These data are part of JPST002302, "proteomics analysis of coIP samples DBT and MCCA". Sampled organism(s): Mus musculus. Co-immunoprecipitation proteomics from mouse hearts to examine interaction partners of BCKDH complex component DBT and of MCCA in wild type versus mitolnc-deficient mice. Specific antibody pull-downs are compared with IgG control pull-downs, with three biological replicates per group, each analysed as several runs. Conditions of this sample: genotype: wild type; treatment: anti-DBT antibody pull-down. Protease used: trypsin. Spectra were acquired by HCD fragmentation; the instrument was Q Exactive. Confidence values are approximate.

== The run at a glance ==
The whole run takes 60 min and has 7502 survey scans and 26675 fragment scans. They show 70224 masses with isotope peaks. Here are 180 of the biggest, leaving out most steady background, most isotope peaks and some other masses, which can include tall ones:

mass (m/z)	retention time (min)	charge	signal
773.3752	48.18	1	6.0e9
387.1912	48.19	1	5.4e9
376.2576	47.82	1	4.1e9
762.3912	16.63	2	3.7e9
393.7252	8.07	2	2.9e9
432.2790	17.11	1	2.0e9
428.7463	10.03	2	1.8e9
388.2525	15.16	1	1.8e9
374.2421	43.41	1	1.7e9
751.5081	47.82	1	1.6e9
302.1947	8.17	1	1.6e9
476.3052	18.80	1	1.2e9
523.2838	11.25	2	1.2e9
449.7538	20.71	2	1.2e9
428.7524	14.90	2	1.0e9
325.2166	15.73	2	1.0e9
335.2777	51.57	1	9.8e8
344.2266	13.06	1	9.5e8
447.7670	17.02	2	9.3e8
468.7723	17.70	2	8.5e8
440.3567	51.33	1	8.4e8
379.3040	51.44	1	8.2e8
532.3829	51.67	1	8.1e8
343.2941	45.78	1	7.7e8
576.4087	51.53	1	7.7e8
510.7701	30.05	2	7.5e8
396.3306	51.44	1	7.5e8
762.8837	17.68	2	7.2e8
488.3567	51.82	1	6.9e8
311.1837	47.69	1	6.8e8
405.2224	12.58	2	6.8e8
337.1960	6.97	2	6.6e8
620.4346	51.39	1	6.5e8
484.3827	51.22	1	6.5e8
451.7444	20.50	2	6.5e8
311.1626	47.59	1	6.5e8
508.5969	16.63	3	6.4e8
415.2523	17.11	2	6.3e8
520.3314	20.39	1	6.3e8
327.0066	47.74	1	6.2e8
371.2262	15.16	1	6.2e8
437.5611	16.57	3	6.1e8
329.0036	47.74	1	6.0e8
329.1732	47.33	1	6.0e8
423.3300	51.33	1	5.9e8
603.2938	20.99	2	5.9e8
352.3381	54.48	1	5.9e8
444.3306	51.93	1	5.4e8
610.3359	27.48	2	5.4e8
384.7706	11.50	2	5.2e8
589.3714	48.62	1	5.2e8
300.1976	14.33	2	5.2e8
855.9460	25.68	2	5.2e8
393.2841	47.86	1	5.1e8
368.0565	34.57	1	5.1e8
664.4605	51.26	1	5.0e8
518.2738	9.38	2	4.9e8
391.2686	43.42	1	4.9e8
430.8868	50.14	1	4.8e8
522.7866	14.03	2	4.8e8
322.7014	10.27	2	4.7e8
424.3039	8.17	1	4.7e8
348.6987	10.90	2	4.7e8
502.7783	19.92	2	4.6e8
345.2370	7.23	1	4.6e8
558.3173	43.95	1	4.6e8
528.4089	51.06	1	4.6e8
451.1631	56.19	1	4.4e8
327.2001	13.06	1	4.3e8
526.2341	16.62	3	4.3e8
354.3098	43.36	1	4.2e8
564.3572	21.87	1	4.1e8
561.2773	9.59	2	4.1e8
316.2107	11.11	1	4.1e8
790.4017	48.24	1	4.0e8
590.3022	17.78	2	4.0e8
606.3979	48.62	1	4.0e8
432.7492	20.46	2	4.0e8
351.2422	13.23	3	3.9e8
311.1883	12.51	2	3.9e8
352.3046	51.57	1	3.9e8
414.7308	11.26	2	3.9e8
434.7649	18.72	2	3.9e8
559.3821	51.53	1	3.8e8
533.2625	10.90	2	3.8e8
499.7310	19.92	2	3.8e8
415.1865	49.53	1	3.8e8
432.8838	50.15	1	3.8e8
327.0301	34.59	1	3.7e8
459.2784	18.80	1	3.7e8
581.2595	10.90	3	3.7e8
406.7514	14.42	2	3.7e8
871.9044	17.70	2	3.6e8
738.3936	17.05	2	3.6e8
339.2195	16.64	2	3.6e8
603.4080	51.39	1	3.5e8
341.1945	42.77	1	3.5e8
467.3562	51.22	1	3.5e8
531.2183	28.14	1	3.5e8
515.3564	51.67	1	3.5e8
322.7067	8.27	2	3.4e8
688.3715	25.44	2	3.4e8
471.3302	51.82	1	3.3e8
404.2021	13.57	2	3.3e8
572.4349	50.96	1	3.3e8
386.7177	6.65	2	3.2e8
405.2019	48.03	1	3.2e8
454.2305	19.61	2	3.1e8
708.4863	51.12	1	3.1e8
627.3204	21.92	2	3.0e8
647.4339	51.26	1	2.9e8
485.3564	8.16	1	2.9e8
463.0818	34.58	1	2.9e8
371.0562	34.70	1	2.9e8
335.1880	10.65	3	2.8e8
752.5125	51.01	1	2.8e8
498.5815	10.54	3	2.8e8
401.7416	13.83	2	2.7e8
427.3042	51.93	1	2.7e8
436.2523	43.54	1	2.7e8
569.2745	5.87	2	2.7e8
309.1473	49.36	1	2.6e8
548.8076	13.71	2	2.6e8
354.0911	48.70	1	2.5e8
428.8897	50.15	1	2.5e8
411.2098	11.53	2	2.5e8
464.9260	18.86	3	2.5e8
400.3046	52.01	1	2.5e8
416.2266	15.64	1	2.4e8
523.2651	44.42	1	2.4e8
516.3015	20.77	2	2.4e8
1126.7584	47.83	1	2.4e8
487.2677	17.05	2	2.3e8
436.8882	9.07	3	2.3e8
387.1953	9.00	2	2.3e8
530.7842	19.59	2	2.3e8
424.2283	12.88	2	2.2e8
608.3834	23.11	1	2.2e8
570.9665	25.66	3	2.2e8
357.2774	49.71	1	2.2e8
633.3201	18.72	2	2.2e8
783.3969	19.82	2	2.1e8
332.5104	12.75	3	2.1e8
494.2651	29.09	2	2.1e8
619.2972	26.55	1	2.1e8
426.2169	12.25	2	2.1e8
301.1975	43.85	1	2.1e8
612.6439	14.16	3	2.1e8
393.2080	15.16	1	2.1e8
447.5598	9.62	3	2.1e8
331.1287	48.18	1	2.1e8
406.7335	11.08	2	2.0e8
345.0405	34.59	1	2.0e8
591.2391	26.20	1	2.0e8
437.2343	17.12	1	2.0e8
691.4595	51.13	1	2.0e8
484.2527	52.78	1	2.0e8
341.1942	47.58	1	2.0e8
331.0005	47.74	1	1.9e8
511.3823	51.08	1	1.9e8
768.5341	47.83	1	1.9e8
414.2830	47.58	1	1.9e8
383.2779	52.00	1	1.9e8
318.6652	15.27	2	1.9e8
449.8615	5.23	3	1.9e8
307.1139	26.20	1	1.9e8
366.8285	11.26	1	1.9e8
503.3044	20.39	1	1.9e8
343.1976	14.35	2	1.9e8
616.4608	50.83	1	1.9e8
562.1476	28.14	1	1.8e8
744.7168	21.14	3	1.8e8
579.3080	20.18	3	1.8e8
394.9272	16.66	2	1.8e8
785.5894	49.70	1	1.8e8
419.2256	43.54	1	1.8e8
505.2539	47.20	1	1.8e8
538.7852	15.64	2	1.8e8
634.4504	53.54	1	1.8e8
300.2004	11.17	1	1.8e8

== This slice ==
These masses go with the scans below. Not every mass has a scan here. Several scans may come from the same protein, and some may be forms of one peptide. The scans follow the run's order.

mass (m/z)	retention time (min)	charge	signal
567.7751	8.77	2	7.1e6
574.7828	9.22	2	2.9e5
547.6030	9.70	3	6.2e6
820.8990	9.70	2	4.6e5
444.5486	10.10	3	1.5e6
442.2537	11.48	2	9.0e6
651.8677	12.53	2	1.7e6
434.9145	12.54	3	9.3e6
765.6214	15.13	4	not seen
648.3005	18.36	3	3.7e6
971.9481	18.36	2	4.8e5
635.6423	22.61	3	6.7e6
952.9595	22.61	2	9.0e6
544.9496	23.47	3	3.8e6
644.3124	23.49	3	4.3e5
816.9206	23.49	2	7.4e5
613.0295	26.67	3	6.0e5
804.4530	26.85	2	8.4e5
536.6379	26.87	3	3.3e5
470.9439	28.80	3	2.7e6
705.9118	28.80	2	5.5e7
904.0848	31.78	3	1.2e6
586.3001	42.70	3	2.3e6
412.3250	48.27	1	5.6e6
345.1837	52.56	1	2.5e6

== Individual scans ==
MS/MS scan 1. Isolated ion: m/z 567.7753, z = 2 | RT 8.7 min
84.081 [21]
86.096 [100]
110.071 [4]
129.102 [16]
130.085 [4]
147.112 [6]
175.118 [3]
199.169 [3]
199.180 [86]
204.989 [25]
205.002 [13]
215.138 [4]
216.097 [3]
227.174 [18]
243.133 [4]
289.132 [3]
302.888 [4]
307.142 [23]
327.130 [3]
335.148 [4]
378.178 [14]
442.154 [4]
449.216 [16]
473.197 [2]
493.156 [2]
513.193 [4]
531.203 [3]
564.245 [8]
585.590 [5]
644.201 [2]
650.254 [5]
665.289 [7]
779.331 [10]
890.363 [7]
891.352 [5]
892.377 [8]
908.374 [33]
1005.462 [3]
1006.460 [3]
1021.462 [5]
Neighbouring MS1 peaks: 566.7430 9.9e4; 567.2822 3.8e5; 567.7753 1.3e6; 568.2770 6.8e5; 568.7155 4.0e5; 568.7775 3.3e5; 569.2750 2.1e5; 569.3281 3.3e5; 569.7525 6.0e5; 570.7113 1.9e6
Assignment: LIENTDAAC[Carbamidomethyl]K
Match probability: 0.99
Ions assigned:
* 84.081 = K-NH3 immonium
* 86.096 = L/I immonium
* 129.102 = y_1-H2O+
* 130.085 = y_1-NH3+
* 147.112 = y_1+
* 199.180 = a_2+
* 215.138 = IE-CO internal
* 216.097 = NT internal
* 227.174 = b_2+
* 243.133 = IE internal
* 289.132 = y_2-H2O+
* 307.142 = y_2+
* 378.178 = y_3+
* 449.216 = y_4+
* 564.245 = y_5+
* 665.289 = y_6+
* 779.331 = y_7+
* 890.363 = y_8-H2O+
* 891.352 = y_8-NH3+
* 908.374 = y_8+
* 1021.462 = y_9+

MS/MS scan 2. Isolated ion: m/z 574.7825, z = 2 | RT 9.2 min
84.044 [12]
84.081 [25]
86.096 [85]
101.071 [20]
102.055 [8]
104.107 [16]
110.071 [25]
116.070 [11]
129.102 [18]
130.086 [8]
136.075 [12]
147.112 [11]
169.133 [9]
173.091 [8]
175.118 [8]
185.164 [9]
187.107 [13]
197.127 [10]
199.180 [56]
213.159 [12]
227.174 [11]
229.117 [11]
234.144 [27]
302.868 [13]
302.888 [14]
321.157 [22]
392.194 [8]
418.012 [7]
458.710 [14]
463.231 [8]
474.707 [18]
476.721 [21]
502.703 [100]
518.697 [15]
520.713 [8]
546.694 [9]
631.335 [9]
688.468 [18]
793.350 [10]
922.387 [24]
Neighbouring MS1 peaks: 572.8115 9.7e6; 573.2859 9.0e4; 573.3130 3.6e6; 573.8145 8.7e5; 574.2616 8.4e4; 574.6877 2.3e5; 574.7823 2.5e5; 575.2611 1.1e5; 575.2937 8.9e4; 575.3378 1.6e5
Compared with scan 1, this peptide measures about 14.01 Da heavier. Shared peaks include scan 1's b_2+ and y_1+. Shifted by that mass: that scan's y_2+ to 321.157, y_3+ to 392.194, y_4+ to 463.231, y_7+ to 793.350, y_8+ to 922.387.
Assignment: LIENTDAAC[Propionamide]K
Match probability: 0.90
Ions assigned:
* 84.044 = E-H2O immonium
* 84.081 = K-NH3 immonium
* 86.096 = L/I immonium
* 102.055 = E immonium
* 129.102 = y_1-H2O+
* 130.086 = y_1-NH3+
* 147.112 = y_1+
* 199.180 = a_2+
* 227.174 = b_2+
* 321.157 = y_2+
* 392.194 = y_3+
* 463.231 = y_4+
* 793.350 = y_7+
* 922.387 = y_8+

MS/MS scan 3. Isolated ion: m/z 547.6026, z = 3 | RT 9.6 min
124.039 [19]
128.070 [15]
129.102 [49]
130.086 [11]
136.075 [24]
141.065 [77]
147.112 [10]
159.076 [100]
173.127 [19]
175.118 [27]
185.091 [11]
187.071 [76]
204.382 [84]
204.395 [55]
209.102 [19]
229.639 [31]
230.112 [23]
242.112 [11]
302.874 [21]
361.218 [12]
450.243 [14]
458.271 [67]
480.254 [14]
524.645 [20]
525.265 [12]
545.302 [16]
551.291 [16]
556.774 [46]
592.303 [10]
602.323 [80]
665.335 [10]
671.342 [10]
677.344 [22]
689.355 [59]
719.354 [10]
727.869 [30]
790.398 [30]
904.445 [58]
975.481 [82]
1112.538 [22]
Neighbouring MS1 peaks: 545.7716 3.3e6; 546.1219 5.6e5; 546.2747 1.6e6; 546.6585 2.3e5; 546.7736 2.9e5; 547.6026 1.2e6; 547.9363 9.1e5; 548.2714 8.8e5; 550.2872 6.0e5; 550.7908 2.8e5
Assignment: GETGALHANTSGSPSVR
Match probability: 0.99
Ions assigned:
* 159.076 = a_2+
* 175.118 = y_1+
* 185.091 = SP internal
* 187.071 = b_2+
* 209.102 = HA internal
* 229.639 = y_4++
* 230.112 = TGA internal
* 242.112 = GSP internal
* 361.218 = y_3+
* 458.271 = y_4+
* 545.302 = y_5+
* 556.774 = y_11++
* 602.323 = y_6+
* 671.342 = y_7-H2O+
* 677.344 = y_14++
* 689.355 = y_7+
* 727.869 = y_15++
* 790.398 = y_8+
* 904.445 = y_9+
* 975.481 = y_10+
* 1112.538 = y_11+

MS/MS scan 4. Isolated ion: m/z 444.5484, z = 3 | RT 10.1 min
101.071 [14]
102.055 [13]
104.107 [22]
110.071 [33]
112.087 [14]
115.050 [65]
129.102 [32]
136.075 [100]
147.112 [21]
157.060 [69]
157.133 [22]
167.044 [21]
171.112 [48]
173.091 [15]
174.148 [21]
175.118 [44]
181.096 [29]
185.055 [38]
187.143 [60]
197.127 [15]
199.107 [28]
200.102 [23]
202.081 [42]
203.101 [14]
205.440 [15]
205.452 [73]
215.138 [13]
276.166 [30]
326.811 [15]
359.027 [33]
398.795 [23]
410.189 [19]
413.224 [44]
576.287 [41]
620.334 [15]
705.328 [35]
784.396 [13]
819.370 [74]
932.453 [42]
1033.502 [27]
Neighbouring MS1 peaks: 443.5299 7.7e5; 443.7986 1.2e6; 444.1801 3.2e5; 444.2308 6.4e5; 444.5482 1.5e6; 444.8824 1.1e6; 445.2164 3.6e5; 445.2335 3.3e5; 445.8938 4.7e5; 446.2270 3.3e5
Assignment: SNPTLNEYHTR
Match probability: 0.99
Ions assigned:
* 102.055 = E immonium
* 110.071 = H immonium
* 112.087 = R-NH3 immonium
* 136.075 = Y immonium
* 171.112 = PT-CO internal
* 175.118 = y_1+
* 181.096 = PT-H2O internal
* 185.055 = b_2-NH3+
* 187.143 = TL-CO internal
* 197.127 = TL-H2O internal
* 199.107 = PT internal
* 202.081 = b_2+
* 215.138 = TL internal
* 276.166 = y_2+
* 410.189 = y_6++
* 413.224 = y_3+
* 576.287 = y_4+
* 705.328 = y_5+
* 819.370 = y_6+
* 932.453 = y_7+
* 1033.502 = y_8+

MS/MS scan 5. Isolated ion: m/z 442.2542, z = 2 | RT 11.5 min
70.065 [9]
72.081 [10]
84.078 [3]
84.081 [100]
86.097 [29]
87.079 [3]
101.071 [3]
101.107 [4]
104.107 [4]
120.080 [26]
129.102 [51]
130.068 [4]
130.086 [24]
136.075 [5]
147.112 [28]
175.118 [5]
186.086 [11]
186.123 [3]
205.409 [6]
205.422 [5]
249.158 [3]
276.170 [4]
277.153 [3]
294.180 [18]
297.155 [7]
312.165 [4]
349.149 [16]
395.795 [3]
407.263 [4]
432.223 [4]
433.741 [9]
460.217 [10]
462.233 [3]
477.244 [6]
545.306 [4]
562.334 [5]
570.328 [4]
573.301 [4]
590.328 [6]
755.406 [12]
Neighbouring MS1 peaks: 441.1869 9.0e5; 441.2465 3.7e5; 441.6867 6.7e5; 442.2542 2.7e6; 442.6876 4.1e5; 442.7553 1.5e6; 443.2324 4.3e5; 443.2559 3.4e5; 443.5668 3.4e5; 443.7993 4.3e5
Assignment: KGQYIFK
Match probability: 0.99
Ions assigned:
* 84.081 = K-NH3 immonium
* 86.097 = L/I immonium
* 101.071 = Q immonium
* 101.107 = a_1+
* 120.080 = F immonium
* 129.102 = y_1-H2O+
* 130.086 = y_1-NH3+
* 136.075 = Y immonium
* 147.112 = y_1+
* 186.086 = GQ internal
* 186.123 = b_2+
* 276.170 = y_2-H2O+
* 277.153 = y_2-NH3+
* 294.180 = y_2+
* 297.155 = b_3-NH3+
* 349.149 = GQY internal
* 407.263 = y_3+
* 433.741 = p-NH3++
* 460.217 = b_4-NH3+
* 462.233 = GQYI internal
* 477.244 = b_4+
* 562.334 = a_5+
* 570.328 = y_4+
* 573.301 = b_5-NH3+
* 590.328 = b_5+
* 755.406 = y_6+

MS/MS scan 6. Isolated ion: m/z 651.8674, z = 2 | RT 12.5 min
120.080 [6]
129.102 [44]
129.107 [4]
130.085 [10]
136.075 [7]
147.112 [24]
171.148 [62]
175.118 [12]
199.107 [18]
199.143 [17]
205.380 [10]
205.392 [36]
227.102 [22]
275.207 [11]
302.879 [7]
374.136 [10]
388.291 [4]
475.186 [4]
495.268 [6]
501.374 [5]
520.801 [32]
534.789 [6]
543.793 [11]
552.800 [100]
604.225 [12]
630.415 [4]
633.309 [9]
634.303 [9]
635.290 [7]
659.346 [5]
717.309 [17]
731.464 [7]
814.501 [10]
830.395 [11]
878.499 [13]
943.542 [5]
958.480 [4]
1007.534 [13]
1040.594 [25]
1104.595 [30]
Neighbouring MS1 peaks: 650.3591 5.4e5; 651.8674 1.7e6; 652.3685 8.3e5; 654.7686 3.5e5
Assignment: VVPEM[Oxidation]TEILKK
Match probability: 0.99
Ions assigned:
* 129.102 = y_1-H2O+
* 130.085 = y_1-NH3+
* 147.112 = y_1+
* 171.148 = a_2+
* 199.107 = PE-CO internal
* 199.143 = b_2+
* 227.102 = PE internal
* 275.207 = y_2+
* 374.136 = PEM[Oxidation] internal
* 388.291 = y_3+
* 475.186 = PEM[Oxidation]T internal
* 495.268 = y_8-H2O++
* 501.374 = y_4+
* 520.801 = y_9-CH4SO++
* 543.793 = y_9-H2O++
* 552.800 = y_9++
* 604.225 = PEM[Oxidation]TE internal
* 630.415 = y_5+
* 717.309 = PEM[Oxidation]TEI internal
* 731.464 = y_6+
* 814.501 = y_7-CH4SO+
* 878.499 = y_7+
* 943.542 = y_8-CH4SO+
* 1007.534 = y_8+
* 1040.594 = y_9-CH4SO+
* 1104.595 = y_9+

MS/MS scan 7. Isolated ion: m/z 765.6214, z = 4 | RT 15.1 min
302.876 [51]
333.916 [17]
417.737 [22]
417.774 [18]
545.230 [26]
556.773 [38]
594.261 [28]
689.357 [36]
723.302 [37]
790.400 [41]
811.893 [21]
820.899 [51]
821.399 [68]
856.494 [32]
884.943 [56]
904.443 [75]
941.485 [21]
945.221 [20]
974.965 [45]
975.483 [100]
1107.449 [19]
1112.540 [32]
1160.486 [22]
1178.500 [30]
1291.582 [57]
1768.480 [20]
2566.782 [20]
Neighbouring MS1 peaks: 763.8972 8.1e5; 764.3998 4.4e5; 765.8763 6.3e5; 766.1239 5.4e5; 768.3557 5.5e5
Compared with scan 3, the neutral mass is about 1418.67 Da heavier. Shared peaks include scan 3's y_7+, y_8+, y_9+, y_10+, y_11+ and y_11++.
Assignment: AQEHQEPAESALKGETGALHANTSGSPSVR
Match probability: 0.90
Ions assigned:
* 545.230 = b_10-H2O++
* 556.773 = y_11++
* 594.261 = b_5+
* 689.357 = y_7+
* 723.302 = b_6+
* 790.400 = y_8+
* 811.893 = y_17-H2O++
* 820.899 = y_17++
* 821.399 = y_17++ iso1
* 884.943 = y_18++
* 904.443 = y_9+
* 941.485 = y_19++
* 975.483 = y_10+
* 1112.540 = y_11+
* 1160.486 = b_11-H2O+
* 1178.500 = b_11+
* 1291.582 = b_12+

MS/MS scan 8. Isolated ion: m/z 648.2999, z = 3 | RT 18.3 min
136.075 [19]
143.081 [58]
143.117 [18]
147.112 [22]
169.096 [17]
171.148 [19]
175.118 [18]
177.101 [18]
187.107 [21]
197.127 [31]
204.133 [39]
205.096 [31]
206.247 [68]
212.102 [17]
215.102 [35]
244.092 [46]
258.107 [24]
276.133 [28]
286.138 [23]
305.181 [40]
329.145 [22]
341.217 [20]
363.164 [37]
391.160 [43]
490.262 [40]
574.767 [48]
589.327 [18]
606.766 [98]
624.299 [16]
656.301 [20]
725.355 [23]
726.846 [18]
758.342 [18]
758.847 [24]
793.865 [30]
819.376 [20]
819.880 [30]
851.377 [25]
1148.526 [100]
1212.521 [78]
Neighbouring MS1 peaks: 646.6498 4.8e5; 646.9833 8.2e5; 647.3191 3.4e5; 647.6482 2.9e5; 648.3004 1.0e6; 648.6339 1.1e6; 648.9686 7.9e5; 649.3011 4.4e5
Assignment: AAVDAGFVPNDM[Oxidation]QVGQTGK plus a sodium ion in place of a proton (+21.982 Da), site not determined
Match probability: 0.85
Not ruled out: none of these - 0.15
Ions assigned:
* 143.081 = b_2+
* 147.112 = y_1+
* 187.107 = y_2-NH3+
* 204.133 = y_2+
* 244.092 = DAG internal
* 276.133 = AGF internal
* 286.138 = AVD internal
* 305.181 = y_3+
* 391.160 = DAGF internal
* 490.262 = y_5+
* 574.767 = y_11-CH4SO++
* 589.327 = y_6+
* 606.766 = y_11++
* 624.299 = y_12-CH4SO++
* 656.301 = y_12++
* 758.342 = y_14++
* 758.847 = y_14++ iso1
* 793.865 = y_15++
* 819.376 = y_16-CH4SO++
* 819.880 = y_16-CH4SO++ iso1
* 851.377 = y_16++
* 1148.526 = y_11-CH4SO+
* 1212.521 = y_11+

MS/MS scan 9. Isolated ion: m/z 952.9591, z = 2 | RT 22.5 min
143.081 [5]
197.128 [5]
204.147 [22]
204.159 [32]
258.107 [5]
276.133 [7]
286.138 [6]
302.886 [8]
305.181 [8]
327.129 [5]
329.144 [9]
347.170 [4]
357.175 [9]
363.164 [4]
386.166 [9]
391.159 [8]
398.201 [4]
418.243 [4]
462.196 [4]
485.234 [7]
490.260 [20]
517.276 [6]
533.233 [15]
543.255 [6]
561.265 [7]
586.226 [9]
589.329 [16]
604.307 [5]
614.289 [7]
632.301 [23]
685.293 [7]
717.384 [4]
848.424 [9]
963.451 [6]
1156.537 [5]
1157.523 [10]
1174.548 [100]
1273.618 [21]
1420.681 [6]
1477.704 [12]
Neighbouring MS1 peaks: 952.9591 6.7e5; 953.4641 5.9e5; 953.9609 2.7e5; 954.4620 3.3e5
Compared with scan 8, the neutral mass is about 37.97 Da lighter. The peaks in common include that scan's b_2+, y_3+, y_5+ and y_6+. Shifted by that mass: scan 8's y_11+ to 1174.548.
Assignment: AAVDAGFVPNDMQVGQTGK
Match probability: 0.99
Ions assigned:
* 143.081 = b_2+
* 197.128 = VP internal
* 276.133 = AGF internal
* 286.138 = AVD internal
* 305.181 = y_3+
* 327.129 = PND internal
* 357.175 = b_4+
* 391.159 = DAGF internal
* 485.234 = b_6+
* 490.260 = y_5+
* 586.226 = PNDMQ internal
* 589.329 = y_6+
* 604.307 = a_7+
* 614.289 = b_7-H2O+
* 632.301 = b_7+
* 685.293 = PNDMQV internal
* 717.384 = y_7+
* 848.424 = y_8+
* 963.451 = y_9+
* 1156.537 = y_11-H2O+
* 1157.523 = y_11-NH3+
* 1174.548 = y_11+
* 1273.618 = y_12+
* 1420.681 = y_13+
* 1477.704 = y_14+

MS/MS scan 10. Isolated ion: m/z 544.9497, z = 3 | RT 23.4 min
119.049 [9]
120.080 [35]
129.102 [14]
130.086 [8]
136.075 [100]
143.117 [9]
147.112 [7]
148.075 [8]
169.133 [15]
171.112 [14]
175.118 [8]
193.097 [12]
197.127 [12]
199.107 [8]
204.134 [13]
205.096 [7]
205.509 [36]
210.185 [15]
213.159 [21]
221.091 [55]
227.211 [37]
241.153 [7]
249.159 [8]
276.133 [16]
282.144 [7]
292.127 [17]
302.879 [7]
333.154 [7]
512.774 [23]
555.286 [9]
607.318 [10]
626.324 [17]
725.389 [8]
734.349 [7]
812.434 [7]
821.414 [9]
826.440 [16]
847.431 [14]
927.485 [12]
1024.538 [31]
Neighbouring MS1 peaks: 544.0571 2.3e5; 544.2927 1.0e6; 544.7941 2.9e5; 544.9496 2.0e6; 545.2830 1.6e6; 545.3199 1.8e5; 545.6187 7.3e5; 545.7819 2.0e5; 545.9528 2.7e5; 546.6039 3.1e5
Assignment: YGAFGLPTTVAHVDGK
Match probability: 0.99
Ions assigned:
* 120.080 = F immonium
* 129.102 = y_1-H2O+
* 130.086 = y_1-NH3+
* 136.075 = Y immonium
* 143.117 = GL-CO internal
* 147.112 = y_1+
* 171.112 = GL internal
* 193.097 = a_2+
* 199.107 = PT internal
* 204.134 = y_2+
* 205.096 = FG internal
* 221.091 = b_2+
* 276.133 = GAF internal
* 292.127 = b_3+
* 333.154 = GAFG internal
* 512.774 = y_10++
* 555.286 = y_5+
* 607.318 = PTTVAH internal
* 626.324 = y_6+
* 725.389 = y_7+
* 826.440 = y_8+
* 927.485 = y_9+
* 1024.538 = y_10+

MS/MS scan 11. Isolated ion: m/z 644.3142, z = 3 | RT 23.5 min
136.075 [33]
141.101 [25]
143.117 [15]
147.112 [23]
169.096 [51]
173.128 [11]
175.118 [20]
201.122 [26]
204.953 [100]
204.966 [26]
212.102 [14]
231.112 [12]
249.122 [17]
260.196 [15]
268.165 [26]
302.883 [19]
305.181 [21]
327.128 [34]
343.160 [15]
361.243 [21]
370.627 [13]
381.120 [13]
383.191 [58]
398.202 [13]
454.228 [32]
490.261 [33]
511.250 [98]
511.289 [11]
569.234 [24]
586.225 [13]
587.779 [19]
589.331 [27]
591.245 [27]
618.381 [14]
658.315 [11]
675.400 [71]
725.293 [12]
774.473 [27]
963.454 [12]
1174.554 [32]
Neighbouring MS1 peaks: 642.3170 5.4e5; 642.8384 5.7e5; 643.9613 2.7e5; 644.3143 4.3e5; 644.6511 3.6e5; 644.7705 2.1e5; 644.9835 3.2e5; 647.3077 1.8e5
Compared with scan 9, the neutral mass is about 26.02 Da heavier. The peaks in common include that scan's y_3+, y_5+, y_6+, y_9+ and y_11+. Shifted by that mass: that scan's b_2+ to 169.096, b_4+ to 383.191, b_6+ to 511.250, b_7+ to 658.315.
Assignment: [Delta:H(2)C(2)]-AAVDAGFVPNDMQVGQTGK
Match probability: 0.90
Ions assigned:
* 141.101 = a_2+
* 147.112 = y_1+
* 169.096 = b_2+
* 212.102 = PN internal
* 268.165 = b_3+
* 305.181 = y_3+
* 327.128 = PND internal
* 343.160 = VDAG internal
* 383.191 = b_4+
* 454.228 = b_5+
* 490.261 = y_5+
* 511.250 = b_6+
* 586.225 = PNDMQ internal
* 587.779 = y_11++
* 589.331 = y_6+
* 658.315 = b_7+
* 963.454 = y_9+
* 1174.554 = y_11+

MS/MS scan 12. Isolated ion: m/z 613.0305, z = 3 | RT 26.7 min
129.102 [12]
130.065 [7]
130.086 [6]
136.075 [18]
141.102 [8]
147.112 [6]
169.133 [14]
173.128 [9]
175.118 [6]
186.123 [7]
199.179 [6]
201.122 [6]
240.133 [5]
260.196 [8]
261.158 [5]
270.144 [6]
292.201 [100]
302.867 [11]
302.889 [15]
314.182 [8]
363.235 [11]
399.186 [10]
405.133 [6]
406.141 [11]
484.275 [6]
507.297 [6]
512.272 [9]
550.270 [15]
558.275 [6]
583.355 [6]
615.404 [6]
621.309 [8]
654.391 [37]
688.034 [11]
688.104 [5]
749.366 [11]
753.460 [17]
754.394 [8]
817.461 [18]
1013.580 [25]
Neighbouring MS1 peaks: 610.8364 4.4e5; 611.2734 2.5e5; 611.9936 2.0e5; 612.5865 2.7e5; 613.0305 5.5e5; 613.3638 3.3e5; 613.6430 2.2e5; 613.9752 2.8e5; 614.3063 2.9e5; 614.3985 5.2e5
Assignment: VAAK[Carbamidomethyl]LNVAPVSDIIEIK
Match probability: 0.35
Not ruled out: none of these - 0.65
Ions assigned:
* 129.102 = y_1-H2O+
* 130.086 = y_1-NH3+
* 147.112 = y_1+
* 260.196 = y_2+
* 399.186 = PVSD internal
* 507.297 = y_9++
* 512.272 = PVSDI internal
* 615.404 = y_5+
* 654.391 = b_6+
* 753.460 = b_7+
* 817.461 = y_7+
* 1013.580 = y_9+

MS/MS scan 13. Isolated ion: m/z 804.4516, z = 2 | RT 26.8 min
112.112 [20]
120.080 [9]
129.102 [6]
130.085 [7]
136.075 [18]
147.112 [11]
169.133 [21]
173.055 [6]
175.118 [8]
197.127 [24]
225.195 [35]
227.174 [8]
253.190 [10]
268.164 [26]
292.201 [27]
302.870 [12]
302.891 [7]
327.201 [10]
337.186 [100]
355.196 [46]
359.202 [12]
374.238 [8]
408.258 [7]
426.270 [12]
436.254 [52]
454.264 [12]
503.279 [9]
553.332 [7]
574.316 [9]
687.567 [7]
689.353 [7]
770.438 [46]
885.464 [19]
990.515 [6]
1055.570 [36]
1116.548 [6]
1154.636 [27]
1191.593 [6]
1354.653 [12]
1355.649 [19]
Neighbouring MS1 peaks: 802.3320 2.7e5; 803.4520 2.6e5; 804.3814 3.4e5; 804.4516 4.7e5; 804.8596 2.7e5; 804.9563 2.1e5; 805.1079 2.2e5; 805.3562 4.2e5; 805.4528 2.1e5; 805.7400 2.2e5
Assignment: [Delta:H(2)C(2)]-LGASVVGIDPVAENIK
Match probability: 0.90
Ions assigned:
* 112.112 = a_1+
* 129.102 = y_1-H2O+
* 130.085 = y_1-NH3+
* 147.112 = y_1+
* 169.133 = a_2+
* 197.127 = b_2+
* 268.164 = b_3+
* 327.201 = a_4+
* 337.186 = b_4-H2O+
* 355.196 = b_4+
* 374.238 = y_3+
* 426.270 = a_5+
* 436.254 = b_5-H2O+
* 454.264 = b_5+
* 503.279 = y_4+
* 553.332 = b_6+
* 574.316 = y_5+
* 770.438 = y_7+
* 885.464 = y_8+
* 1055.570 = y_10+
* 1154.636 = y_11+

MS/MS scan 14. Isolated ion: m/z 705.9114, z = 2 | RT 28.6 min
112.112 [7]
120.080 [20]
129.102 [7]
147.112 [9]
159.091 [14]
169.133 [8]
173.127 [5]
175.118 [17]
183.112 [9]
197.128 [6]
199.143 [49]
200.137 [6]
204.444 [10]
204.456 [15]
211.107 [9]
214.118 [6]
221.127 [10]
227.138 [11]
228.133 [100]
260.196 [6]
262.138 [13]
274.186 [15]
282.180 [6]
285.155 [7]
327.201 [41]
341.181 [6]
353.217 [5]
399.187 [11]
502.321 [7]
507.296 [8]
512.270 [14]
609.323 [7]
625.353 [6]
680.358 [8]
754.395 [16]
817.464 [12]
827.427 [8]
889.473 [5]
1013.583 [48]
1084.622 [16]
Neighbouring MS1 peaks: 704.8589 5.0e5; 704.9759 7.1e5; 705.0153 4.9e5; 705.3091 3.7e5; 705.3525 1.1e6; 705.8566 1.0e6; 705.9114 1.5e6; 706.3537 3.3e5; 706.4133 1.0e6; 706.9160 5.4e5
Assignment: LNVAPVSDIIEIK
Match probability: 0.99
Ions assigned:
* 129.102 = y_1-H2O+
* 147.112 = y_1+
* 169.133 = PV-CO internal
* 197.128 = PV internal
* 200.137 = a_2+
* 211.107 = b_2-NH3+
* 214.118 = NV internal
* 228.133 = b_2+
* 260.196 = y_2+
* 285.155 = NVA internal
* 327.201 = b_3+
* 399.187 = PVSD internal
* 502.321 = y_4+
* 507.296 = y_9++
* 512.270 = PVSDI internal
* 625.353 = PVSDII internal
* 817.464 = y_7+
* 1013.583 = y_9+
* 1084.622 = y_10+

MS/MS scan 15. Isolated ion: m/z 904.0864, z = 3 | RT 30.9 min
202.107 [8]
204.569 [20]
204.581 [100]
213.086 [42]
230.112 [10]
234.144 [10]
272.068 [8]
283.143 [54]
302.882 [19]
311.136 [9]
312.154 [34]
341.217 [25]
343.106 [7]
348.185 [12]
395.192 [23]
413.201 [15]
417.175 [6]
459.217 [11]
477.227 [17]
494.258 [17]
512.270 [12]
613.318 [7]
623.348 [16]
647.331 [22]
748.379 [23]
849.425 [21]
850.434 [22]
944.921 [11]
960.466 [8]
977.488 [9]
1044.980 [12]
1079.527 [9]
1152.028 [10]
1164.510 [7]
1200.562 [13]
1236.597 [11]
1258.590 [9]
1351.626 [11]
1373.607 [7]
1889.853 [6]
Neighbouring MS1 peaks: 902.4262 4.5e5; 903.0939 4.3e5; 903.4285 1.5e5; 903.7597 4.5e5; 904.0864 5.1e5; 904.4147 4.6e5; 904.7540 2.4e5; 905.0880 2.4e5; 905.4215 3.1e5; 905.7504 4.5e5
Assignment: YFPDVTVTWEVDGTTQTTGIENSK plus a sodium ion in place of a proton (+21.982 Da), site not determined
Match probability: 0.90
Ions assigned:
* 230.112 = y_4-H2O++
* 234.144 = y_2+
* 283.143 = a_2+
* 311.136 = b_2+
* 312.154 = PDV internal
* 348.185 = y_3+
* 413.201 = PDVT internal
* 459.217 = y_4-H2O+
* 477.227 = y_4+
* 512.270 = PDVTV internal
* 613.318 = PDVTVT internal
* 647.331 = y_6+
* 748.379 = y_7+
* 849.425 = y_8+
* 850.434 = y_8+ iso1
* 944.921 = y_17++
* 977.488 = y_9+
* 1044.980 = y_19++
* 1152.028 = y_21++
* 1200.562 = y_22++
* 1236.597 = y_12+
* 1351.626 = y_13+

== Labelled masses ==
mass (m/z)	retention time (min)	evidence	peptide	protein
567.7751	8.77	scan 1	LIENTDAAC[Carbamidomethyl]K	Gstk1
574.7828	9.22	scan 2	LIENTDAAC[Propionamide]K	Gstk1
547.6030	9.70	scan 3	GETGALHANTSGSPSVR	Coq3
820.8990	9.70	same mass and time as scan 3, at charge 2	GETGALHANTSGSPSVR	Coq3
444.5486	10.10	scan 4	SNPTLNEYHTR	Apoa1
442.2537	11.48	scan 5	KGQYIFK	Gstk1
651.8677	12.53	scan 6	VVPEM[Oxidation]TEILKK	Etfa
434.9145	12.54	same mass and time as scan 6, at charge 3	VVPEM[Oxidation]TEILKK	Etfa
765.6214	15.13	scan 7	AQEHQEPAESALKGETGALHANTSGSPSVR	Coq3
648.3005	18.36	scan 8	AAVDAGFVPNDM[Oxidation]QVGQTGK, carrying a sodium ion in place of a proton (+21.982 Da) at an undetermined site	Etfa
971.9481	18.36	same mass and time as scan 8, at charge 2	AAVDAGFVPNDM[Oxidation]QVGQTGK plus a sodium ion in place of a proton (+21.982 Da), site not determined	Etfa
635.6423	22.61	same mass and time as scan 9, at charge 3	AAVDAGFVPNDMQVGQTGK	Etfa
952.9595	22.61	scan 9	AAVDAGFVPNDMQVGQTGK	Etfa
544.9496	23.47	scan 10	YGAFGLPTTVAHVDGK	Gstk1
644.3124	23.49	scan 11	[Delta:H(2)C(2)]-AAVDAGFVPNDMQVGQTGK	Etfa
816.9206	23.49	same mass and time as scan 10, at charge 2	YGAFGLPTTVAHVDGK	Gstk1
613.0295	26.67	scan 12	VAAK[Carbamidomethyl]LNVAPVSDIIEIK (only a guess)	Etfa, if the peptide is right
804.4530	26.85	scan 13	[Delta:H(2)C(2)]-LGASVVGIDPVAENIK	Coq3
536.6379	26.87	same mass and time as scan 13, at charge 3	[Delta:H(2)C(2)]-LGASVVGIDPVAENIK	Coq3
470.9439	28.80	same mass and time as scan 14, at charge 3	LNVAPVSDIIEIK	Etfa
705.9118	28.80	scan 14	LNVAPVSDIIEIK	Etfa
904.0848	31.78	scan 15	YFPDVTVTWEVDGTTQTTGIENSK with a sodium ion in place of a proton (+21.982 Da); the site is not settled	-
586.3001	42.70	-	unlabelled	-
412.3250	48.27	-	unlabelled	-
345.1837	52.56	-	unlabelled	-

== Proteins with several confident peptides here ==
- Scans 1, 2, 5 and 10: 3 peptides of Glutathione S-transferase kappa 1 (Gstk1, Q9DCM2). These scans cover residues 62-68 and 168-193 of its 226 residues.
- Scans 3, 7 and 13: 3 peptides of Ubiquinone biosynthesis O-methyltransferase, mitochondrial (Coq3, Q8BMS4). These scans cover residues 168-183 and 336-365 of its 370 residues.
- Scans 6, 8, 9, 11 and 14: 3 peptides of Electron transfer flavoprotein subunit alpha, mitochondrial (Etfa, Q99LC5). These scans cover residues 127-139, 250-268 and 322-332 of its 333 residues. Scan 12 may belong here too.